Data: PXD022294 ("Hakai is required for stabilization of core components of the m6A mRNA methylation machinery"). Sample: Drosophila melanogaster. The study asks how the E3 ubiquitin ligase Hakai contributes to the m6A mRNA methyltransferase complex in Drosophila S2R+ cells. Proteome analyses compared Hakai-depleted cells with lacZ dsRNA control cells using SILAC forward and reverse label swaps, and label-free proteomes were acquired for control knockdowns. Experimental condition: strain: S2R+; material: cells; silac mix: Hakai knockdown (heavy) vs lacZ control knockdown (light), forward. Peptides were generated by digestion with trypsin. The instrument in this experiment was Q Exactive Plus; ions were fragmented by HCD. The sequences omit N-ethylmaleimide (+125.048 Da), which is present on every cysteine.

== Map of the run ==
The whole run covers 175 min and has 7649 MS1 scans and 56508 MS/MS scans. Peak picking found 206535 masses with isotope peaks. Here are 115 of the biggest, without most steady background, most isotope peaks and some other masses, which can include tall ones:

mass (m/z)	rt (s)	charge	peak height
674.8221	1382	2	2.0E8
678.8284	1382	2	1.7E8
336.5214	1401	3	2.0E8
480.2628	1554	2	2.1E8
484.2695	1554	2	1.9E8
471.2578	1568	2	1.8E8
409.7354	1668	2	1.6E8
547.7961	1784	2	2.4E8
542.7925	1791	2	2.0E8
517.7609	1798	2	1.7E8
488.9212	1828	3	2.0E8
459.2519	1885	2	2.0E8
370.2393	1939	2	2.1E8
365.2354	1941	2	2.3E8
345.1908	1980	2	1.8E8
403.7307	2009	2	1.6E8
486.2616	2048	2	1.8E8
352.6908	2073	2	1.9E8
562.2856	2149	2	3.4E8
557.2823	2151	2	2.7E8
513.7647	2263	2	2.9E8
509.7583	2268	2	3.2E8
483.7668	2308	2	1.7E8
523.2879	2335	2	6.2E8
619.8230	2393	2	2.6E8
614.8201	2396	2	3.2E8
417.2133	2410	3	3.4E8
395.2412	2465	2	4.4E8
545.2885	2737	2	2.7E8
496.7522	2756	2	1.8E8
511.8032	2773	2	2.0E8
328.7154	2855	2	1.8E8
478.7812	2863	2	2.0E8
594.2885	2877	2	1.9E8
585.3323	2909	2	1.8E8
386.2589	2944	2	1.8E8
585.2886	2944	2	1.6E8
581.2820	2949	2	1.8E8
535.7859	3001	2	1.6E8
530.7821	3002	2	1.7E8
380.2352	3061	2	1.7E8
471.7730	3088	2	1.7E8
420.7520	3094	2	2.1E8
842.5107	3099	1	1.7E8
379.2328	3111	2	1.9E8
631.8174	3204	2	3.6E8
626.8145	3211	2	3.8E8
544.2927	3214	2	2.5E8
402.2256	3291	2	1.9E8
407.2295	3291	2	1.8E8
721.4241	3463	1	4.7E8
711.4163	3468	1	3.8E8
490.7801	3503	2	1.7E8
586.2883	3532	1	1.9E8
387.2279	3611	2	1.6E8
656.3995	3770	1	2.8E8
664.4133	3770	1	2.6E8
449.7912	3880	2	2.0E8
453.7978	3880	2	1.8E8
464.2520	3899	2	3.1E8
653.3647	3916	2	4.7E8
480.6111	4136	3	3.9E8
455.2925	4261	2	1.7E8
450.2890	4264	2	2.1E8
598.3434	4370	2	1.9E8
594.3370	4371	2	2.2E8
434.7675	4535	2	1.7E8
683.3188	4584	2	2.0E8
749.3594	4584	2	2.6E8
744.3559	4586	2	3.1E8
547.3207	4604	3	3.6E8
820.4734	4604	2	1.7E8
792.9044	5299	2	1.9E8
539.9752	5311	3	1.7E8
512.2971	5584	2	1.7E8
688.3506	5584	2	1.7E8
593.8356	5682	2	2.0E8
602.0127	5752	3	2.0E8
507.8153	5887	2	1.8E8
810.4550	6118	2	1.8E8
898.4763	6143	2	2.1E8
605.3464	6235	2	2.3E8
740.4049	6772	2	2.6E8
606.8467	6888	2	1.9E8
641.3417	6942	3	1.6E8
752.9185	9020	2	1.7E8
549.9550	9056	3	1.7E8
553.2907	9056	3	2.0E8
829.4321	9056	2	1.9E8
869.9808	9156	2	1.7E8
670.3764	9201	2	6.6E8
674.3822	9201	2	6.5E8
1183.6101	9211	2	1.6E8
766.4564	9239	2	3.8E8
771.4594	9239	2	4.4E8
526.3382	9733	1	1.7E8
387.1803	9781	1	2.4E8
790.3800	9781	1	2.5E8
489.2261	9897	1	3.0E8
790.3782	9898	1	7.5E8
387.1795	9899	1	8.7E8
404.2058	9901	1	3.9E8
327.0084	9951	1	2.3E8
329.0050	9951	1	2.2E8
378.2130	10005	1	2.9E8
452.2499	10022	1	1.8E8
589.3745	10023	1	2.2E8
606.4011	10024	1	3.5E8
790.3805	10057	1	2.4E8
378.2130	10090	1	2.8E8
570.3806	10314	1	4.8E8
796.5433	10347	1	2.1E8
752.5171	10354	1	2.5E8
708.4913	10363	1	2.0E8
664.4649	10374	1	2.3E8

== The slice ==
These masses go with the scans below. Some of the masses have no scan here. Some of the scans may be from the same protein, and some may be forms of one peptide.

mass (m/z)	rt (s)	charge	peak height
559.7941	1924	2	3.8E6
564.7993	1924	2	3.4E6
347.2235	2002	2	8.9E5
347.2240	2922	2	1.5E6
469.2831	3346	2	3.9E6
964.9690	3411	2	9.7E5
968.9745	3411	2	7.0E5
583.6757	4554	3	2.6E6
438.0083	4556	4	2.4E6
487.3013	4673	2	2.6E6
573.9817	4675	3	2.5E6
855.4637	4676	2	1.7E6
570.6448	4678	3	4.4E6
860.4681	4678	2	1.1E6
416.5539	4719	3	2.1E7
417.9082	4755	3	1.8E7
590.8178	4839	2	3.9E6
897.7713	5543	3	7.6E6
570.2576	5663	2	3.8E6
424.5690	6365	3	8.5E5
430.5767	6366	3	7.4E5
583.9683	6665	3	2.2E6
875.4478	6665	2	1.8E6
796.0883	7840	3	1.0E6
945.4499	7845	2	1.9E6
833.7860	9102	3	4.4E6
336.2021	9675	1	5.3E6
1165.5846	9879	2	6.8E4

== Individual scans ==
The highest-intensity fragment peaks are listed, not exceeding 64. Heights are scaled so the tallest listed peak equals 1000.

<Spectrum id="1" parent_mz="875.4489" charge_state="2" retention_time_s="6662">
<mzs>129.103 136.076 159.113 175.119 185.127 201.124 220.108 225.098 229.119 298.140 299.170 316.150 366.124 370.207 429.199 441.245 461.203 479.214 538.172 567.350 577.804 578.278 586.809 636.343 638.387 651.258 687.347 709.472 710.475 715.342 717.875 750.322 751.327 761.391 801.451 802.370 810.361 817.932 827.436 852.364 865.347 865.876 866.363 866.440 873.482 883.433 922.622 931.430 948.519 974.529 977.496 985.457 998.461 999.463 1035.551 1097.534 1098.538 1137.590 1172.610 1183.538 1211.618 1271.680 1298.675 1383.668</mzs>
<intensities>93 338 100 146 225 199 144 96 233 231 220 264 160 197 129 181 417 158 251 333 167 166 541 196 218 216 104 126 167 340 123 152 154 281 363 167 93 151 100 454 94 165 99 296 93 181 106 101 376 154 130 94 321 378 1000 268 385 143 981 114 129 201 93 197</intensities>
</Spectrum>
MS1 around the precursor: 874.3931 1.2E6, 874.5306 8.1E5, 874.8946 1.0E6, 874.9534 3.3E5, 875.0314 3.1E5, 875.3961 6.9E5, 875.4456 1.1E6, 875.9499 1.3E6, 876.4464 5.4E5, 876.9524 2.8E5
Annotation: {"y9+": 1035.551, "y10+": 1172.610, "y10++": 586.809, "b4-H2O+": 461.203, "y8+": 948.519, "y7+": 801.451, "b6+": 715.342, "Y immonium": 136.076, "y5+": 567.350, "prec-H2O++": 866.440, "y13++": 761.391, "b3+": 316.150, "b2+": 229.119, "b3-H2O+": 298.140, "y1+": 185.127, "y6+": 638.387, "y11+": 1271.680, "a2+": 201.124, "y11++": 636.343, "y10-H2O++": 577.804, "b7+": 802.370, "b5+": 578.278, "b4+": 479.214, "y14++": 817.932, "y12++": 717.875, "b10+": 1183.538, "a6+": 687.347, "b8-H2O+": 931.430, "internal-HS": 225.098}
Best match: DISYVHSFYAPLTAR(+10)
Estimated confidence: 99%

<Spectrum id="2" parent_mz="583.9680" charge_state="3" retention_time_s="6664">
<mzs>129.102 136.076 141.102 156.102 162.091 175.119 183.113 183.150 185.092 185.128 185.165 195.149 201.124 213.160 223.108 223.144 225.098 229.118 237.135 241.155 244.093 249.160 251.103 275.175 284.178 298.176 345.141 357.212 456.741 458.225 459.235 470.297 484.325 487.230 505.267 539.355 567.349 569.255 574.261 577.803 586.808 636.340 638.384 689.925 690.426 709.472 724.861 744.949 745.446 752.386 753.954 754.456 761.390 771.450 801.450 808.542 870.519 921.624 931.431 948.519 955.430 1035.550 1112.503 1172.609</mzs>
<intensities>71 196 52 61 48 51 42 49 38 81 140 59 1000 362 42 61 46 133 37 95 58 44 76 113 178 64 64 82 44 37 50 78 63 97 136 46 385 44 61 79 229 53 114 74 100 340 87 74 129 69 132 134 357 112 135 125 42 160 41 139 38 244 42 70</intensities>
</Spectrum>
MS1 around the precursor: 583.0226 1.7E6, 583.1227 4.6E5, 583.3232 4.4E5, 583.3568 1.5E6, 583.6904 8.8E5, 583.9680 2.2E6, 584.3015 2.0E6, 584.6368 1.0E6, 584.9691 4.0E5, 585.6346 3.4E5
Same neutral mass as scan 1, in a different charge state and at about the same time. Shared peaks include scan 1's y6+, y7+, y8+, y9+, y10+, y10++, y11++ and y13++.
Annotation: {"a2+": 201.124, "y5+": 567.349, "y13++": 761.390, "y9+": 1035.550, "y10++": 586.808, "Y immonium": 136.076, "y5++": 284.178, "y8+": 948.519, "y7+": 801.450, "b2+": 229.118, "y6+": 638.384, "y5-H2O++": 275.175, "internal-SYVH": 487.230, "y3+": 357.212, "y1+": 185.128, "y10-H2O++": 577.803, "y4+": 470.297, "internal-SY": 251.103, "y10+": 1172.609, "y13-H2O++": 752.386, "y11++": 636.340, "internal-HS": 225.098, "internal-SY-CO": 223.108, "b9+": 1112.503, "b8-H2O+": 931.431, "internal-VH": 237.135}
Best match: DISYVHSFYAPLTAR(+10)
Estimated confidence: 99%

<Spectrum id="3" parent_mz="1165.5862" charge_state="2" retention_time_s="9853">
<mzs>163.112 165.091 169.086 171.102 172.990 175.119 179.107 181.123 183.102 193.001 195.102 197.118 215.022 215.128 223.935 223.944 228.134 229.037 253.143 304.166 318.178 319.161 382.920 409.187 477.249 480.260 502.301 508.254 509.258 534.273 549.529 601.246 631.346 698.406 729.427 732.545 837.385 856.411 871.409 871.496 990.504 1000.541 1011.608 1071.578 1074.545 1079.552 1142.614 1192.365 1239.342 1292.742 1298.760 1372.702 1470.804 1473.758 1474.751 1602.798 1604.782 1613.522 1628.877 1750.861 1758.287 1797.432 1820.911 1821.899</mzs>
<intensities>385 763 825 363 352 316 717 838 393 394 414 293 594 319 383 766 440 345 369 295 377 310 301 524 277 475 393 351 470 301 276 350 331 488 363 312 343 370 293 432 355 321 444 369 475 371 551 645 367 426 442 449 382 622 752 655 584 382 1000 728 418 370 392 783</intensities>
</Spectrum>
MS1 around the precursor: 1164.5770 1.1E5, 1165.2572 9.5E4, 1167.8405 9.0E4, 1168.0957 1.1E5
Annotation: none made
Best match: no reliable match

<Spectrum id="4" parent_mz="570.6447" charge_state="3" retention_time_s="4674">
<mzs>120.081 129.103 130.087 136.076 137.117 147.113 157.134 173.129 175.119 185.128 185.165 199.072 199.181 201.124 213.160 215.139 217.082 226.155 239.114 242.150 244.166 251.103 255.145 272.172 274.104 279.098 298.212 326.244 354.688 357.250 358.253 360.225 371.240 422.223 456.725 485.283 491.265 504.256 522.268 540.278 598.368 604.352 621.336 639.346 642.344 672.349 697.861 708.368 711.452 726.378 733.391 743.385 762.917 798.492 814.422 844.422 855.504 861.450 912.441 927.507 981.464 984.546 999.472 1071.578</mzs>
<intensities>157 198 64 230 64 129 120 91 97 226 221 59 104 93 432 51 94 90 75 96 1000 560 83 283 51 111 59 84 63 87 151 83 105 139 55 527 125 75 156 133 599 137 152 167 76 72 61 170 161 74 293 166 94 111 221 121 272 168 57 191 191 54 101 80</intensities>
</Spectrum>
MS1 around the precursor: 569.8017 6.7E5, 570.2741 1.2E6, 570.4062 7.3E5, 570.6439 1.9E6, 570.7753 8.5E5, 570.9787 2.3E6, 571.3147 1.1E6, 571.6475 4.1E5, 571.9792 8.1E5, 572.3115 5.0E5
Annotation: {"y5+": 598.368, "y4+": 485.283, "y2+": 272.172, "y8+": 855.504, "b10-H2O+": 981.464, "b7-H2O+": 708.368, "b6+": 639.346, "y6+": 711.452, "b5-H2O+": 522.268, "b6-H2O+": 621.336, "b5+": 540.278, "y3+": 371.240, "b10+": 999.472, "y1+": 175.119, "y2-NH3+": 255.145, "y10+": 1071.578, "b2+": 239.114, "b7+": 726.378, "b7-H2O++": 354.688, "b9+": 912.441, "b9++": 456.725, "y9+": 984.546, "internal-SEG": 274.104}
Best match: HTVTTVSEGSLLNVPR
Estimated confidence: 99%

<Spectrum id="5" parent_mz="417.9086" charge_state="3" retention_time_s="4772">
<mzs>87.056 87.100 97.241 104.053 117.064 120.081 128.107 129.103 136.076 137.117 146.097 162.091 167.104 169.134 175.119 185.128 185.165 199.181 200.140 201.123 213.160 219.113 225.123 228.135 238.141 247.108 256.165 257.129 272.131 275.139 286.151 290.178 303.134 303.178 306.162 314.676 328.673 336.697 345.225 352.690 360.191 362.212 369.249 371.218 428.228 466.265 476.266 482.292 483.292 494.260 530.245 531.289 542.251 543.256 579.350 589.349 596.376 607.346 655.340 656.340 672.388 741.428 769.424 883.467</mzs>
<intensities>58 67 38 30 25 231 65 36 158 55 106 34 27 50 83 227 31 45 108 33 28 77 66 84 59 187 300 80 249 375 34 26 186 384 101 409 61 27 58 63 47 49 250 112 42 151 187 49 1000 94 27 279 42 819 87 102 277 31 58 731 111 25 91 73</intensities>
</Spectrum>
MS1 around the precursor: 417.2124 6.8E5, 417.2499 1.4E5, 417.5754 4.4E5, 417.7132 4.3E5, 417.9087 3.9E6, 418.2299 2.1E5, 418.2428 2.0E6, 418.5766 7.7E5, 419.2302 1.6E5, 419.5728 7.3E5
Annotation: none made
Best match: not identified

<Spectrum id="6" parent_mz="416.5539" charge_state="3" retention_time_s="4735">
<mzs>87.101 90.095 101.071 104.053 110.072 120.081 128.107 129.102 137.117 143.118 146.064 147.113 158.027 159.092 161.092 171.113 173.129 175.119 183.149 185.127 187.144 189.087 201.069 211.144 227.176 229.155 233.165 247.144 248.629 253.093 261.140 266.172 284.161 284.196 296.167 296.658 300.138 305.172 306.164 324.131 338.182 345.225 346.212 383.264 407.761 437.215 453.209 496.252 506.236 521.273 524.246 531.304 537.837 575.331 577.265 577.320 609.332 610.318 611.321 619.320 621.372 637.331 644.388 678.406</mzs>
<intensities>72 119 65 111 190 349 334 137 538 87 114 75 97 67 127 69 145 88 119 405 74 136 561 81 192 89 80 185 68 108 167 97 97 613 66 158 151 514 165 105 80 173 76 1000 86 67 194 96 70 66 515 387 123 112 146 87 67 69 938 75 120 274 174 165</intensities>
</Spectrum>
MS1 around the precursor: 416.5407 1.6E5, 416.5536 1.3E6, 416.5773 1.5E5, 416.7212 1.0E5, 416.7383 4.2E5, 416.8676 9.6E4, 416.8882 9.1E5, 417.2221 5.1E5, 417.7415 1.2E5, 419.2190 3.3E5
Annotation: none made
Best match: not identified

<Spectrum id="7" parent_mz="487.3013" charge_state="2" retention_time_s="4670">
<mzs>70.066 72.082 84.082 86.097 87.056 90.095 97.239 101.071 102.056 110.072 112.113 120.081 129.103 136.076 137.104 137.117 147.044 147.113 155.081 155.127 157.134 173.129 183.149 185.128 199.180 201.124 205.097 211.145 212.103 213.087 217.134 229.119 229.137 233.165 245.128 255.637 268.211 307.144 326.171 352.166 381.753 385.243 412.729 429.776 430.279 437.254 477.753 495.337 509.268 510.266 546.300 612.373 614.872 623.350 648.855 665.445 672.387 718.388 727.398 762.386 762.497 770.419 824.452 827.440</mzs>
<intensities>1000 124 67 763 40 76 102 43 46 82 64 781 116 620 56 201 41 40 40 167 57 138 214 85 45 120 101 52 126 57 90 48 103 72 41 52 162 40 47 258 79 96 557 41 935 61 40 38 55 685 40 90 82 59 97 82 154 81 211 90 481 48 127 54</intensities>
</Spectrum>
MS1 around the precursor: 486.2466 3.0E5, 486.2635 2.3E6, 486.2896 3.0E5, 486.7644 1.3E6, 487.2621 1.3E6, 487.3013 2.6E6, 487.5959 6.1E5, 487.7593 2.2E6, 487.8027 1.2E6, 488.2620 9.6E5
Annotation: {"P immonium": 70.066, "y9++": 430.279, "L/I immonium": 86.097, "y8+": 762.497, "y1-H2O+": 137.117, "y1+": 155.127, "y2+": 268.211, "b3+": 212.103, "y7+": 665.445, "y8++": 381.753, "a2+": 87.056, "y5+": 495.337}
Best match: GGPPGLGIGLK(+8)
Estimated confidence: 99%

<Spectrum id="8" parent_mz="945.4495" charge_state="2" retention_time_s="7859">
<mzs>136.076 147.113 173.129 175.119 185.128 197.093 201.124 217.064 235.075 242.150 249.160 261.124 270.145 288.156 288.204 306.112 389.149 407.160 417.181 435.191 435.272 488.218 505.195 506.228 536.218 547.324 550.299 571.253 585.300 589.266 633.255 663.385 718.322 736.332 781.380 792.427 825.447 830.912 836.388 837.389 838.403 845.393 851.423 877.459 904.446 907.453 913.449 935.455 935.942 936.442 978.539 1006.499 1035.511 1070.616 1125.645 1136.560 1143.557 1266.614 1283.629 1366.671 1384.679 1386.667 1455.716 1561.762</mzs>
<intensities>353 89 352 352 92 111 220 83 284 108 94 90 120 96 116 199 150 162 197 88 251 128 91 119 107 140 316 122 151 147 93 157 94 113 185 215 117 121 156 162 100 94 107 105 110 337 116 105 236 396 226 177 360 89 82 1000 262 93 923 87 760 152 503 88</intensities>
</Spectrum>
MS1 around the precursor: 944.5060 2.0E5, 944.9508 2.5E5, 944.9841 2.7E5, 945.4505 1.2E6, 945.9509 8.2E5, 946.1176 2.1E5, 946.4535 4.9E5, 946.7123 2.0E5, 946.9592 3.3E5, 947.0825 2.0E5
Annotation: {"y9+": 1136.560, "y10+": 1283.629, "y11+": 1384.679, "y12+": 1455.716, "prec-H2O++": 936.442, "y8+": 1035.511, "y1+": 175.119, "a2+": 173.129, "y7+": 907.453, "y4+": 550.299, "internal-SM(ox)": 235.075, "y3+": 435.272, "b2+": 201.124, "y6+": 792.427, "internal-SM(ox)A": 306.112, "b4-H2O+": 417.181, "b8-H2O+": 837.389, "internal-SM(ox)AT": 407.160, "y5+": 663.385, "y14-H2O++": 836.388, "b6-H2O+": 589.266, "b5-H2O+": 488.218, "b3-H2O+": 270.145, "b5+": 506.228, "prec-CH4SO++": 913.449, "y2+": 288.204, "b7-H2O+": 736.332, "b3+": 288.156, "y14++": 845.393, "b4+": 435.191, "y11-H2O+": 1366.671, "internal-SM(ox)-H2O": 217.064}
Best match: SISM(ox)ATFTQDEIDFLR
Estimated confidence: 99%

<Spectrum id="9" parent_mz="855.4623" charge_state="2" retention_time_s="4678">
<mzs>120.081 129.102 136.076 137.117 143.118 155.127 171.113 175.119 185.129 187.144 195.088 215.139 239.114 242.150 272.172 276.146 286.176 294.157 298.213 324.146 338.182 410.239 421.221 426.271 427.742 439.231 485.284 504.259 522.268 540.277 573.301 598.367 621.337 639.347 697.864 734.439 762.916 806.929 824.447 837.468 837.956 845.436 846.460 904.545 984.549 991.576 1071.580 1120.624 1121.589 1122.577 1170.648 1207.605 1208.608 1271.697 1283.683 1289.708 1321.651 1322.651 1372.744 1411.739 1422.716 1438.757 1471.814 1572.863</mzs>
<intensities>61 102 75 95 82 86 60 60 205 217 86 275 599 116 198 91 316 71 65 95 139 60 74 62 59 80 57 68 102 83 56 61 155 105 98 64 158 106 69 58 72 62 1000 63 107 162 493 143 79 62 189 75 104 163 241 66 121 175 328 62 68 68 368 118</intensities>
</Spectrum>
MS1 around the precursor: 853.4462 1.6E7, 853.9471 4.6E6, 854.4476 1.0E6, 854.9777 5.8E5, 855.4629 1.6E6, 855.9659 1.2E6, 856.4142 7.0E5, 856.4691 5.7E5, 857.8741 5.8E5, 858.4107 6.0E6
The same neutral mass as scan 4, in a different charge state and at about the same time. Recurring here: scan 4's b5+, b6+, y1+, y2+, y4+, y5+, y9+ and y10+.
Annotation: {"prec-H2O++": 846.460, "b2+": 239.114, "y10+": 1071.580, "y14+": 1471.814, "y13+": 1372.744, "y2+": 272.172, "y11+": 1170.648, "b13-NH3+": 1322.651, "y12+": 1271.697, "b6-H2O+": 621.337, "b3+": 338.182, "y15+": 1572.863, "y9+": 984.549, "b6+": 639.347, "b5-H2O+": 522.268, "b5+": 540.277, "b4+": 439.231, "b4-H2O+": 421.221, "b14+": 1438.757, "y5+": 598.367, "y1+": 175.119, "y4+": 485.284}
Best match: HTVTTVSEGSLLNVPR
Estimated confidence: 99%

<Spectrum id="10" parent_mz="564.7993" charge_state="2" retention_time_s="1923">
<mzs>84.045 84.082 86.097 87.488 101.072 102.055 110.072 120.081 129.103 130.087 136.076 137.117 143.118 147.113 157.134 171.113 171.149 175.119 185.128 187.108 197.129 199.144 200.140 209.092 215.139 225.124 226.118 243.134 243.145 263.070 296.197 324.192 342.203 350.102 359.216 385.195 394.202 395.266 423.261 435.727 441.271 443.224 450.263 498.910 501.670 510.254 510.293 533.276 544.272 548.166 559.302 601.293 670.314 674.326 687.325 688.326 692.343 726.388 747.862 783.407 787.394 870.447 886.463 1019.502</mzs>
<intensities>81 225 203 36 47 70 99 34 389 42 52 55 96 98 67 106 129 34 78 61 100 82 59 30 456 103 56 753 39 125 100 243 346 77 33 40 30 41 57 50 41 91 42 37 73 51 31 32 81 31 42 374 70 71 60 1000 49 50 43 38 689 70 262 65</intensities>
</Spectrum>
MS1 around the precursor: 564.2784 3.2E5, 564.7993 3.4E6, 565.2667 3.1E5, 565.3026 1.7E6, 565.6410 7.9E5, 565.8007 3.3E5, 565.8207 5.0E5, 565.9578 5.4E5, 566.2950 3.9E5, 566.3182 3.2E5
Annotation: {"y7+": 688.326, "b2+": 243.134, "y8+": 787.394, "a2+": 215.139, "y6+": 601.293, "b3+": 342.203, "y9+": 886.463, "b3-H2O+": 324.192, "L/I immonium": 86.097, "internal-VV-CO": 171.149, "b2-H2O+": 225.124, "y4+": 443.224, "internal-VV": 199.144, "y5+": 544.272, "E-H2O immonium": 84.045, "y1+": 185.128, "a1+": 102.055, "y7-H2O+": 670.314, "internal-VS": 187.108, "b4-H2O+": 423.261, "b4+": 441.271, "y8-H2O++": 385.195, "b5-H2O+": 510.293, "y8++": 394.202}
Best match: ELVVSGTGSNR(+10)
Estimated confidence: 99%

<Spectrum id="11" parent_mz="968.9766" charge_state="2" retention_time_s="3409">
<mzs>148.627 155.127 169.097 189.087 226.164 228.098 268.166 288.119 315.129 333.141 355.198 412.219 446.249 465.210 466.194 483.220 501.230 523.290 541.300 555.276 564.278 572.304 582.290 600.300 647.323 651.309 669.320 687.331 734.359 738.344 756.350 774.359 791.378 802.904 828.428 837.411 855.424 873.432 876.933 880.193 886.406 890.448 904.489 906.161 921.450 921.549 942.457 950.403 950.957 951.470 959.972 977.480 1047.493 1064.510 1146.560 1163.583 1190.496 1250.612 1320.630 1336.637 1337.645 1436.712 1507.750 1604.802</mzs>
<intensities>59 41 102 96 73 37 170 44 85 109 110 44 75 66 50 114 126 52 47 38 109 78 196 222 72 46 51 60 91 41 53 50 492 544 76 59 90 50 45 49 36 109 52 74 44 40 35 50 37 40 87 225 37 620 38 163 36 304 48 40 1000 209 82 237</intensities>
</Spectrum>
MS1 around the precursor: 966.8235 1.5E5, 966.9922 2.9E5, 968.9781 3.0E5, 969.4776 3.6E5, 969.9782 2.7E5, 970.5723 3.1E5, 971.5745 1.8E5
Annotation: {"y14+": 1337.645, "y11+": 1064.510, "y17++": 802.904, "y8+": 791.378, "y13+": 1250.612, "y17+": 1604.802, "y10+": 977.480, "b7+": 600.300, "y15+": 1436.712, "y12++": 582.290, "internal-PAV": 268.166, "y12+": 1163.583, "b6+": 501.230, "b6-H2O+": 483.220, "internal-SPAV": 355.198, "b4+": 333.141, "y9+": 890.448, "internal-PA": 169.097, "b2+": 189.087, "y7+": 734.359, "b10-H2O+": 855.424, "prec-H2O++": 959.972, "b4-H2O+": 315.129, "y16+": 1507.750, "a7+": 572.304, "y4+": 446.249, "y2+": 226.164, "y6+": 647.323, "b8+": 687.331, "y18-H2O++": 837.411, "b9-H2O+": 756.350, "y14++": 669.320, "b9+": 774.359, "b10+": 873.432, "internal-PAVSSV": 541.300, "y1+": 155.127, "b13+": 1146.560, "b12+": 1047.493, "b3-H2O+": 228.098, "b11-H2O+": 942.457}
Best match: STGSPAVSSVSSVGSSNGYAK(+8)
Estimated confidence: 99%

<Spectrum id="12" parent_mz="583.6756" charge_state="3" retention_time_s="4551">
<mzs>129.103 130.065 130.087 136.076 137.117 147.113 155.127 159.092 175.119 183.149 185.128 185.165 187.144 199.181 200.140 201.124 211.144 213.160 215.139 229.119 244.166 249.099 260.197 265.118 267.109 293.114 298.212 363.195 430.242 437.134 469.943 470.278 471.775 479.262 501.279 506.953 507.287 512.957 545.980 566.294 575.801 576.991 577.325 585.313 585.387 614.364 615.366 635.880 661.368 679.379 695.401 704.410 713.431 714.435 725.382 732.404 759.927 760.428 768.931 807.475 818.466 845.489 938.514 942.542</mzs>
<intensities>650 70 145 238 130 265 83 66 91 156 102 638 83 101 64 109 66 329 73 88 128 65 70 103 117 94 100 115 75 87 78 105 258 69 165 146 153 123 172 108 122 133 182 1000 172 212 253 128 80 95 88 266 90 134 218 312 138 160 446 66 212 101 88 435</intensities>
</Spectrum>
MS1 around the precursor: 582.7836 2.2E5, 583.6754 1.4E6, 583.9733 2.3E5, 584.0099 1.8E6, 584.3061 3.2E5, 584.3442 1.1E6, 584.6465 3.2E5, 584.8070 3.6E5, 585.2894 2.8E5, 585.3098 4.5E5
Annotation: {"y1-H2O+": 129.103, "a2+": 185.165, "y13++": 768.931, "y8+": 942.542, "b2+": 213.160, "y6+": 732.404, "y12++": 704.410, "y1+": 147.113, "y8++": 471.775, "y14++": 818.466, "y14+++": 545.980, "y13-H2O++ M+1": 760.428, "internal-PL-CO": 183.149, "y1-NH3+": 130.087, "y13-H2O++": 759.927, "y11++": 635.880, "y13+++": 512.957, "internal-EH": 267.109, "internal-SL": 201.124, "b5+": 566.294, "y12+++ M+1": 470.278, "y7+": 845.489, "b6+": 679.379, "y12-H2O++": 695.401, "internal-VE": 229.119, "internal-TL-CO": 187.144, "b6-H2O+": 661.368, "y12+++": 469.943, "internal-TL": 215.139, "y2+": 260.197, "b4+": 479.262, "internal-PL": 211.144, "W immonium": 159.092, "b7+": 807.475, "internal-EH-H2O": 249.099}
Best match: IVEHSLKPLGWQTLK
Estimated confidence: 99%

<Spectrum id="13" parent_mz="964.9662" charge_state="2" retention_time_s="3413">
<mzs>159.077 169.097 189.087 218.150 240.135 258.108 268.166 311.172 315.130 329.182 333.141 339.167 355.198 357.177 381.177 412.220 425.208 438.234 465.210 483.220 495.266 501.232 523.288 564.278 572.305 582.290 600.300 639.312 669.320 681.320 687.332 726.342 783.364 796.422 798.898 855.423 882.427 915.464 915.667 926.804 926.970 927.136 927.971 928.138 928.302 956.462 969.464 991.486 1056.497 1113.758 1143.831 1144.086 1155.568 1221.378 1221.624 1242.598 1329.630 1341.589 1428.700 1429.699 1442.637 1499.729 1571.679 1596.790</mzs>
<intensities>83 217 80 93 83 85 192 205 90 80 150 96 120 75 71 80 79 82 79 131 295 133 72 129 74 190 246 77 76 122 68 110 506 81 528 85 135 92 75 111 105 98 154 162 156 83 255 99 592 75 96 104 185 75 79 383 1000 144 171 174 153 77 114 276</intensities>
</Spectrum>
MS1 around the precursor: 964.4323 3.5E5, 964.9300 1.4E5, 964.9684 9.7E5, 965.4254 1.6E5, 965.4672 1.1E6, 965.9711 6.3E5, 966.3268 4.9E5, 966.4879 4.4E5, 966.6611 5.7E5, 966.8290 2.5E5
Against scan 11, the neutral mass is about 8.02 Da lighter. The peaks in common include scan 11's b2+, b4+, b6+, b7+ and b8+. Shifted by that mass: scan 11's y2+ to 218.150, y4+ to 438.234, y6+ to 639.312, y7+ to 726.342, y8+ to 783.364.
Annotation: {"y14+": 1329.630, "y11+": 1056.497, "y17++": 798.898, "y8+": 783.364, "y13+": 1242.598, "y17+": 1596.790, "y10+": 969.464, "b7+": 600.300, "internal-PA": 169.097, "internal-PAV": 268.166, "b7-H2O+": 582.290, "y12+": 1155.568, "y15+ M+1": 1429.699, "y15+": 1428.700, "b4+": 333.141, "y9+": 882.427, "b6+": 501.232, "b6-H2O+": 483.220, "internal-SPAV": 355.198, "y7+": 726.342, "y2+": 218.150, "b4-H2O+": 315.130, "b10-H2O+": 855.423, "internal-TG": 159.077, "y4+": 438.234, "b2+": 189.087, "y16+": 1499.729, "y6+": 639.312, "b8-H2O+": 669.320, "a7+": 572.305, "b8+": 687.332}
Best match: STGSPAVSSVSSVGSSNGYAK
Estimated confidence: 99%

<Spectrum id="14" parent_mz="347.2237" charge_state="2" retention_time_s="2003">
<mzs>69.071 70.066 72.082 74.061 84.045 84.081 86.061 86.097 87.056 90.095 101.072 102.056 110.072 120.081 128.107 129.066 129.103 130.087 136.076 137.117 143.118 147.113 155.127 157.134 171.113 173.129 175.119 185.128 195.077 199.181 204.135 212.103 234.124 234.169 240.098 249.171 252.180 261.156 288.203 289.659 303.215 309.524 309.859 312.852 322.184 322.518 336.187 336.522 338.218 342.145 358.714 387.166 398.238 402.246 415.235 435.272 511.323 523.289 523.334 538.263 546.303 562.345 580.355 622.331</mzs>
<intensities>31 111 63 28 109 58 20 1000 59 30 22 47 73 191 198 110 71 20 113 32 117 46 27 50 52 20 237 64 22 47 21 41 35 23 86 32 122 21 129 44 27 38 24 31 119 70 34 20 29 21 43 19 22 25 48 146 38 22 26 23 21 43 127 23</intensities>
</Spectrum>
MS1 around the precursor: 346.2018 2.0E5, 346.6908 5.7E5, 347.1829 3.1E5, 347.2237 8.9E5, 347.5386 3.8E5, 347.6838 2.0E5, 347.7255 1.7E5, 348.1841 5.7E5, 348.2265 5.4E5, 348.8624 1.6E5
Annotation: {"L/I immonium": 86.097, "y6+": 580.355, "y2+": 252.180, "a2+": 143.118, "P immonium": 70.066, "b2+": 171.113, "y6-H2O+": 562.345, "y1-H2O+": 137.117, "prec-H2O++": 338.218, "T immonium": 74.061, "y1+": 155.127, "y5+": 523.334, "y2-H2O+": 234.169}
Best match: IGTGLPK(+8)
Estimated confidence: 50%

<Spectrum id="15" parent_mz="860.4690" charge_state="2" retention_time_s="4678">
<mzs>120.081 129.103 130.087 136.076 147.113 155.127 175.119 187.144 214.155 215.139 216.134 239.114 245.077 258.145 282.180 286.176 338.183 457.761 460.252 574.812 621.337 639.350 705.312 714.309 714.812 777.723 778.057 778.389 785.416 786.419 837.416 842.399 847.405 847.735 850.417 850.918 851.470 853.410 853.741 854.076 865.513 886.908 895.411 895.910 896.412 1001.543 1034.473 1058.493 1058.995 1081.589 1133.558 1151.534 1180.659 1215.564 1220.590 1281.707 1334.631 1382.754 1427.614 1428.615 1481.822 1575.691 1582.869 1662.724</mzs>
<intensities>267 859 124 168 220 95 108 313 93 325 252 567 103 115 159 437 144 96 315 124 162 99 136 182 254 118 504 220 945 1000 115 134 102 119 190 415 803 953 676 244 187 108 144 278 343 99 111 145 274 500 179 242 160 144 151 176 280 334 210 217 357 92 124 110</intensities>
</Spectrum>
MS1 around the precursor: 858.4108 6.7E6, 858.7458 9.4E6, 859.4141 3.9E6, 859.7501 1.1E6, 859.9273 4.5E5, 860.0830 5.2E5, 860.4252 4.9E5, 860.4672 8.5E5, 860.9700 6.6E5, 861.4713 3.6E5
Relative to scan 4, this peptide measures about 10.01 Da heavier. Recurring here: that scan's b2+ and b6+. Moved by the same mass: that scan's y2+ to 282.180, y8+ to 865.513, y10+ to 1081.589.
Annotation: {"prec-H2O++": 851.470, "b2+": 239.114, "y10+": 1081.589, "y14+": 1481.822, "y13+": 1382.754, "y8+": 865.513, "y12+": 1281.707, "b6-H2O+": 621.337, "y11+": 1180.659, "y2+": 282.180, "b3+": 338.183, "y15+": 1582.869, "b8-H2O+": 837.416, "internal-GSL": 258.145, "b6+": 639.350}
Best match: HTVTTVSEGSLLNVPR(+10)
Estimated confidence: 99%

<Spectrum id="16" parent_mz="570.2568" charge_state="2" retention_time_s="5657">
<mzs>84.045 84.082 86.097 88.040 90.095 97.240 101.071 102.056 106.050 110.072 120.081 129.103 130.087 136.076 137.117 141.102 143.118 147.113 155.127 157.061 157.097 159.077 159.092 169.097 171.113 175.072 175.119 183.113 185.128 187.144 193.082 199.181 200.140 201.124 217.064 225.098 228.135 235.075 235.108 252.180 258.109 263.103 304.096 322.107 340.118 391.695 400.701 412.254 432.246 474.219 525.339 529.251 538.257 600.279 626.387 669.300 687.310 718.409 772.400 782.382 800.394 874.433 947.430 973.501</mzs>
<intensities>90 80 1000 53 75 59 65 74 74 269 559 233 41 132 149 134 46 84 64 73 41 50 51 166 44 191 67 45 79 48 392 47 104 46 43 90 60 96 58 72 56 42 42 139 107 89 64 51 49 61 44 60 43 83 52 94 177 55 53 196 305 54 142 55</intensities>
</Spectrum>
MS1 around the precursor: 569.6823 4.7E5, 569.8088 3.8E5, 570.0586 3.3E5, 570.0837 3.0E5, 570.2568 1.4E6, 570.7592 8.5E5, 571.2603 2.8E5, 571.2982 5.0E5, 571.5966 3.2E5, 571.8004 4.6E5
Annotation: {"L/I immonium": 86.097, "F immonium": 120.081, "y2+": 193.082, "b7+": 800.394, "H immonium": 110.072, "b7-H2O+": 782.382, "y2-H2O+": 175.072, "b6+": 687.310, "b8+": 947.430, "y3-H2O+": 322.107, "y3+": 340.118, "internal-M(ox)S": 235.075, "b6-H2O+": 669.300, "b2+": 225.098, "b7-H2O++": 391.695, "b5+": 600.279, "y1+": 106.050, "b7++": 400.701, "b8++": 474.219, "internal-SF": 235.108, "a7+": 772.400, "y1-H2O+": 88.040, "internal-SL": 201.124, "internal-SL-H2O": 183.113, "prec-CH4SO++": 538.257, "internal-M(ox)S-H2O": 217.064}
Best match: HSFLDSLM(ox)SS
Estimated confidence: 99%

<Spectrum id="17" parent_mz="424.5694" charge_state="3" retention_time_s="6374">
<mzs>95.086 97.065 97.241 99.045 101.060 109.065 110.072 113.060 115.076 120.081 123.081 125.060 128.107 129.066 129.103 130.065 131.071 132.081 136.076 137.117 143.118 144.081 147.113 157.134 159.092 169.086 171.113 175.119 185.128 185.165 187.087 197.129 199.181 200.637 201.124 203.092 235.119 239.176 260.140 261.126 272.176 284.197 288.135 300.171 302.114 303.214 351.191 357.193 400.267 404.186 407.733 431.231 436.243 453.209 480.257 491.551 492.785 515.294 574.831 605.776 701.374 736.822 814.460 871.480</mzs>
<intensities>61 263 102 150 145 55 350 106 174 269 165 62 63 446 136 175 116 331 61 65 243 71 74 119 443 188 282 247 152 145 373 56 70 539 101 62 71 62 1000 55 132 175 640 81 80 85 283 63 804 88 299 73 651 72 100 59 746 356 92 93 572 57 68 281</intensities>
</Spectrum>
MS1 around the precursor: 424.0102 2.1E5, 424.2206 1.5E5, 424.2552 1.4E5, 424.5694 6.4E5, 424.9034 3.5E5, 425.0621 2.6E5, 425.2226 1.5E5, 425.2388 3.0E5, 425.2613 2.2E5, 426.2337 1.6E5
Annotation: {"a2+": 260.140, "y3+": 400.267, "y8++": 492.785, "y7++": 436.243, "b2+": 288.135, "y5+": 701.374, "y3++": 200.637, "W immonium": 159.092, "y4+": 515.294, "y6++": 407.733, "y5++": 351.191, "internal-LG": 171.113, "y7+": 871.480, "y1+": 175.119, "internal-LG-CO": 143.118, "internal-LGL": 284.197, "internal-WL-CO": 272.176, "y2+": 303.214, "internal-WL": 300.171, "internal-WD": 302.114, "y6+": 814.460, "internal-WLG": 357.193}
Best match: TWLGLWDPKR
Estimated confidence: 99%

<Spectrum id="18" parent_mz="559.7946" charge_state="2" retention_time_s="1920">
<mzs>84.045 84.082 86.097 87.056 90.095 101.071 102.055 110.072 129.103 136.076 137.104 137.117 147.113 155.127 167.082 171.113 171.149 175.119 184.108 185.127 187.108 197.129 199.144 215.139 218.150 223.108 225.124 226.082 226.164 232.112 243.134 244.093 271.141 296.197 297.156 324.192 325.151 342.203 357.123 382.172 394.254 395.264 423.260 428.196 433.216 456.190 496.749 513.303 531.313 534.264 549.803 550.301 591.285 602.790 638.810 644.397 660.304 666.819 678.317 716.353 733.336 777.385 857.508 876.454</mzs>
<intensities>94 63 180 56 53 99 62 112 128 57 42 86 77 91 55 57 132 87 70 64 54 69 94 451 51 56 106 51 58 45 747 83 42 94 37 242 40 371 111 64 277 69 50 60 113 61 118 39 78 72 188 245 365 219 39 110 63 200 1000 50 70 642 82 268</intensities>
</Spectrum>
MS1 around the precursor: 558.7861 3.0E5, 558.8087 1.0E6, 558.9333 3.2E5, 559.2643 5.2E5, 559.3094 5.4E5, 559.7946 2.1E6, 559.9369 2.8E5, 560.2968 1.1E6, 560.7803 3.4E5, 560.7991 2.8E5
Compared with scan 10, this peptide measures about 10.01 Da lighter. Recurring here: that scan's b2+ and b3+. Shifted by that mass: scan 10's y1+ to 175.119, y4+ to 433.216, y5+ to 534.264, y6+ to 591.285, y7+ to 678.317.
Annotation: {"y7+": 678.317, "b2+": 243.134, "y8+": 777.385, "a2+": 215.139, "b3+": 342.203, "y6+": 591.285, "y9+": 876.454, "b3-H2O+": 324.192, "L/I immonium": 86.097, "internal-VV-CO": 171.149, "y4+": 433.216, "b2-H2O+": 225.124, "E-H2O immonium": 84.045, "internal-VV": 199.144, "y1+": 175.119, "y5+": 534.264, "y7-H2O+": 660.304, "a1+": 102.055, "N immonium": 87.056, "internal-VS": 187.108, "b4-H2O+": 423.260}
Best match: ELVVSGTGSNR
Estimated confidence: 99%

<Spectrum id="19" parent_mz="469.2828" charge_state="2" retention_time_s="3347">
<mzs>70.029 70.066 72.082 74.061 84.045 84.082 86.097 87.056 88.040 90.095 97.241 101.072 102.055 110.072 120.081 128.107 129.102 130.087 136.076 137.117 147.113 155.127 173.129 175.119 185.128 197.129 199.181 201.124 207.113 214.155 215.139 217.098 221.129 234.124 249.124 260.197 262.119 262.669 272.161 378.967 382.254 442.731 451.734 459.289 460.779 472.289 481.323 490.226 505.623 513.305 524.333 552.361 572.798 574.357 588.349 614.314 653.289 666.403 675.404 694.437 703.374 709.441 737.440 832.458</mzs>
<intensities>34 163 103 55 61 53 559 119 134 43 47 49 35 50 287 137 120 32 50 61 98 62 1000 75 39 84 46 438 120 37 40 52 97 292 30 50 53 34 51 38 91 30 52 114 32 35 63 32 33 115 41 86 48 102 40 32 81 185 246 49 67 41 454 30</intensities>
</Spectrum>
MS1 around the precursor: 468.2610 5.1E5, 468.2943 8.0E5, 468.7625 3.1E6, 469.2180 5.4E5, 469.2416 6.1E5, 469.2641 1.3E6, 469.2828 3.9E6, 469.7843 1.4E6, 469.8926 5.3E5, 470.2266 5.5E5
Annotation: {"a2+": 173.129, "L/I immonium": 86.097, "y7+": 737.440, "b2+": 201.124, "y6+": 666.403, "N immonium": 87.056, "V immonium": 72.082, "y3+": 382.254, "y5+": 552.361, "y4+": 481.323, "y1+": 155.127, "y1-H2O+": 137.117, "b3+": 272.161, "internal-LA": 185.128}
Best match: SLANAVNLK(+8)
Estimated confidence: 99%

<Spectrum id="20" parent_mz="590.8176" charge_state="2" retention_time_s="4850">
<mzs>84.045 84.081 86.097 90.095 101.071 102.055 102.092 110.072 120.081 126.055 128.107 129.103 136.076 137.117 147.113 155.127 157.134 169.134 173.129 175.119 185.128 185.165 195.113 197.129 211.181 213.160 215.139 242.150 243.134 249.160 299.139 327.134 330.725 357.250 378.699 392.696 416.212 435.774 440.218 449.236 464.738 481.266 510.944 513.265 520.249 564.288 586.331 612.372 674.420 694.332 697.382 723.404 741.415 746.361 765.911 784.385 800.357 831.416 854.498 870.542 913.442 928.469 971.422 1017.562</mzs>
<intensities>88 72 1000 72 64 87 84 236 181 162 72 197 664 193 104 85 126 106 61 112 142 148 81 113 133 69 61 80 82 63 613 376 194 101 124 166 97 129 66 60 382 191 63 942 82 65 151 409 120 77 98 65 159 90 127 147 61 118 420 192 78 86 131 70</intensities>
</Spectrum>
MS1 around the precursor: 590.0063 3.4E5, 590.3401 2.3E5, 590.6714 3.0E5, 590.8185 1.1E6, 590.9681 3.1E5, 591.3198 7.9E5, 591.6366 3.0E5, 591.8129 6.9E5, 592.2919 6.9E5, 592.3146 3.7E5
Annotation: {"L/I immonium": 86.097, "Y immonium": 136.076, "a2+": 299.139, "y8+": 854.498, "y6+": 612.372, "b2+": 327.134, "y1-H2O+": 129.103, "y7+": 741.415, "y1+": 147.113, "y3+": 357.250, "E-H2O immonium": 84.045, "E immonium": 102.055, "K-NH3 immonium": 84.081, "y9+": 1017.562, "b3+": 440.218, "y7-H2O+": 723.404, "y5-H2O++": 249.160}
Best match: YYLEPASPLK
Estimated confidence: 99%

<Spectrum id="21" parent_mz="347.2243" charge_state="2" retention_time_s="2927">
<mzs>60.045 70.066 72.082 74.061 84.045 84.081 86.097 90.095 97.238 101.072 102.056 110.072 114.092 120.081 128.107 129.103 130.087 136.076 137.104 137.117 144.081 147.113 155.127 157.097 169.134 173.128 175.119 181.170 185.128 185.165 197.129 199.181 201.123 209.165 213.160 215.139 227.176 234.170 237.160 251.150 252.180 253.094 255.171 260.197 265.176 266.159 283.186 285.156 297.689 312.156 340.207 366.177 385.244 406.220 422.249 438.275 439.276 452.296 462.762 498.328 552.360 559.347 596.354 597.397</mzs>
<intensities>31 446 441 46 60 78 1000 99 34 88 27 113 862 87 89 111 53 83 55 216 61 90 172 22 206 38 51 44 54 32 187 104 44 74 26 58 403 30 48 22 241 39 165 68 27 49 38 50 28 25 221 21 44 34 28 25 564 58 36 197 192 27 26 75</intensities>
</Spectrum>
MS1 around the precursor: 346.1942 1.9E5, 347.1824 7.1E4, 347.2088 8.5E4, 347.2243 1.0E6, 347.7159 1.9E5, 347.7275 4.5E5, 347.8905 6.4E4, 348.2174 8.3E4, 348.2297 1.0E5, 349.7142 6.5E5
Annotation: none made
Best match: unknown

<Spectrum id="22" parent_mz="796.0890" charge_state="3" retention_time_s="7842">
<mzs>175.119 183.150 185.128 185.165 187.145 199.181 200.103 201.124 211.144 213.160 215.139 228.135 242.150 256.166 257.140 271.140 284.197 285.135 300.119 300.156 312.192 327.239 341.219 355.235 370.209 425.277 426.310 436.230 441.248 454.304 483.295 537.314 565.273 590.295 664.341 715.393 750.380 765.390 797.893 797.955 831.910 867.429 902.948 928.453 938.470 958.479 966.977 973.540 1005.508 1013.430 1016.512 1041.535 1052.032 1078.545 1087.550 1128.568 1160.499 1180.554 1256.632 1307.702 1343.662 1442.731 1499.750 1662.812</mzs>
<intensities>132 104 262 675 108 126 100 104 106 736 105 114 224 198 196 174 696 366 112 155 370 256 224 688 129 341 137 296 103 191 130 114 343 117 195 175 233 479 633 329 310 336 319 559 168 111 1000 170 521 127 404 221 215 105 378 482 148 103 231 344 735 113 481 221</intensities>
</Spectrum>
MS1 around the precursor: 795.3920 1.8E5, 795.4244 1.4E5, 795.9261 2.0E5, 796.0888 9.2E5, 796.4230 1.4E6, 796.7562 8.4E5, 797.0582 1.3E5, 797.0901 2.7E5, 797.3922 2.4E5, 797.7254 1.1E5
Annotation: {"y19++": 966.977, "b2+": 213.160, "y12+": 1343.662, "b3+": 284.197, "b4+": 355.235, "a2+": 185.165, "y8+": 928.453, "y10+": 1128.568, "y14+": 1499.750, "y7+": 765.390, "y20++": 1016.512, "y22++": 1087.550, "y5+": 565.273, "y16++": 867.429, "y17++": 902.948, "y15++": 831.910, "y4+": 436.230, "y1+": 185.128, "a4+": 327.239, "y14++": 750.380, "y11+": 1256.632, "internal-AAV": 242.150, "y15+": 1662.812, "y9+": 1041.535, "y21++": 1052.032, "internal-LAA": 256.166, "y6+": 664.341, "b5+": 454.304, "internal-GAAA": 271.140, "y18++": 938.470, "a5+": 426.310, "internal-AVG": 228.135, "y13+": 1442.731, "y22-H2O++": 1078.545, "internal-SL": 201.124, "internal-GAA": 200.103}
Best match: VLAAVGAAAYGVSQSLYTVEGGHR(+10)
Estimated confidence: 99%

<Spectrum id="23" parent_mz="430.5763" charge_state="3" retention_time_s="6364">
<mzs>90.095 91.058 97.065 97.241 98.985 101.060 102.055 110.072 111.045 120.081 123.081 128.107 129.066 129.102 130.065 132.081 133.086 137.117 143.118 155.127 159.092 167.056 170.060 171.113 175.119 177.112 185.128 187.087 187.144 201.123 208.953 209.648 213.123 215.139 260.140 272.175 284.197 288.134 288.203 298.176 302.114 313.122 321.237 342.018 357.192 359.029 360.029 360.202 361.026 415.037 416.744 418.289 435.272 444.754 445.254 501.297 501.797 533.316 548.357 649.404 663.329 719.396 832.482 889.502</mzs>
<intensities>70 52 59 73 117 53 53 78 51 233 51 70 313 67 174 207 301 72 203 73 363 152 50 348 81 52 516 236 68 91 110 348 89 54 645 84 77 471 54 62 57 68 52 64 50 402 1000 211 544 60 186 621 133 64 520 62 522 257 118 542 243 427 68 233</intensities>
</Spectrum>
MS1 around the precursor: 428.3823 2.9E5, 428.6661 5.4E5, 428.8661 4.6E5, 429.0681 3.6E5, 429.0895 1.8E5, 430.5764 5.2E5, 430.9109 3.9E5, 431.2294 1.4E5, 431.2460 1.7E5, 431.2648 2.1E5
Against scan 17, this peptide measures about 18.02 Da heavier. Recurring here: that scan's b2+. Shifted by that mass, divided by the ion's charge: scan 17's y2+ to 321.237, y3+ to 418.289, y3++ to 209.648, y4+ to 533.316, y5+ to 719.396.
Annotation: {"a2+": 260.140, "y3+": 418.289, "y8++": 501.797, "y7++": 445.254, "y1+": 185.128, "b2+": 288.134, "y5+": 719.396, "W immonium": 159.092, "internal-LG": 171.113, "y3++": 209.648, "y4+": 533.316, "y7+": 889.502, "y5++": 360.202, "internal-LG-CO": 143.118, "y6++": 416.744, "internal-LGL": 284.197, "y6+": 832.482, "internal-WD": 302.114, "y2+": 321.237, "internal-WLG": 357.192}
Best match: TWLGLWDPK(+8)R(+10)
Estimated confidence: 99%

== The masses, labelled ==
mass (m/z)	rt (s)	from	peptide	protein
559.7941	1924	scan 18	ELVVSGTGSNR	drongo-RE
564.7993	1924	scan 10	ELVVSGTGSNR(+10)	drongo-RE
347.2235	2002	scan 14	IGTGLPK(+8) (uncertain)	Phb2, if the peptide is right
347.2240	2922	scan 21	unlabelled	-
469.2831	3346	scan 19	SLANAVNLK(+8)	drongo-RE
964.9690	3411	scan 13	STGSPAVSSVSSVGSSNGYAK	drongo-RE
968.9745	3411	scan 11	STGSPAVSSVSSVGSSNGYAK(+8)	drongo-RE
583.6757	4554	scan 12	IVEHSLKPLGWQTLK	car
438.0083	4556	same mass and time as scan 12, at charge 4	IVEHSLKPLGWQTLK	car
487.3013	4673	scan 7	GGPPGLGIGLK(+8)	Phb2
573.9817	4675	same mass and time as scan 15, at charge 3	HTVTTVSEGSLLNVPR(+10)	car
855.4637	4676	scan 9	HTVTTVSEGSLLNVPR	car
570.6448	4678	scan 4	HTVTTVSEGSLLNVPR	car
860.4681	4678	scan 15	HTVTTVSEGSLLNVPR(+10)	car
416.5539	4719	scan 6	unlabelled	-
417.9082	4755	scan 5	unlabelled	-
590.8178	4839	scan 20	YYLEPASPLK	drongo-RE
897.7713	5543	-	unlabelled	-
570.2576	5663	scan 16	HSFLDSLM(ox)SS	car
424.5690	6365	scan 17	TWLGLWDPKR	drongo-RE
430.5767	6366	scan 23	TWLGLWDPK(+8)R(+10)	drongo-RE
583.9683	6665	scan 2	DISYVHSFYAPLTAR(+10)	car
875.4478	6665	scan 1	DISYVHSFYAPLTAR(+10)	car
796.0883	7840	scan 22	VLAAVGAAAYGVSQSLYTVEGGHR(+10)	Phb2
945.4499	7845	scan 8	SISM(ox)ATFTQDEIDFLR	drongo-RE
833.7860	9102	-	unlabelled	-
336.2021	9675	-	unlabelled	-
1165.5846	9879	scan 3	unlabelled	-

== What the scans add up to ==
- Scans 1, 2, 4, 9, 12, 15 and 16: 4 peptides of Vacuolar protein sorting-associated protein 33A (car, Q9Y1I2). These scans cover residues 497-526, 551-566 and 608-617 of its 617 residues.
- Scans 7 and 22: 2 peptides of Prohibitin (Phb2, A8DYI6). These scans cover residues 16-50 of its 338 residues. Scan 14 may belong here too.
- Scans 8, 10, 11, 13, 17, 18, 19, 20 and 23: 6 peptides of AT07355p (drongo-RE, C8VV37). These scans cover residues 129-139, 179-194, 204-213, 233-251 and 377-397 of its 625 residues.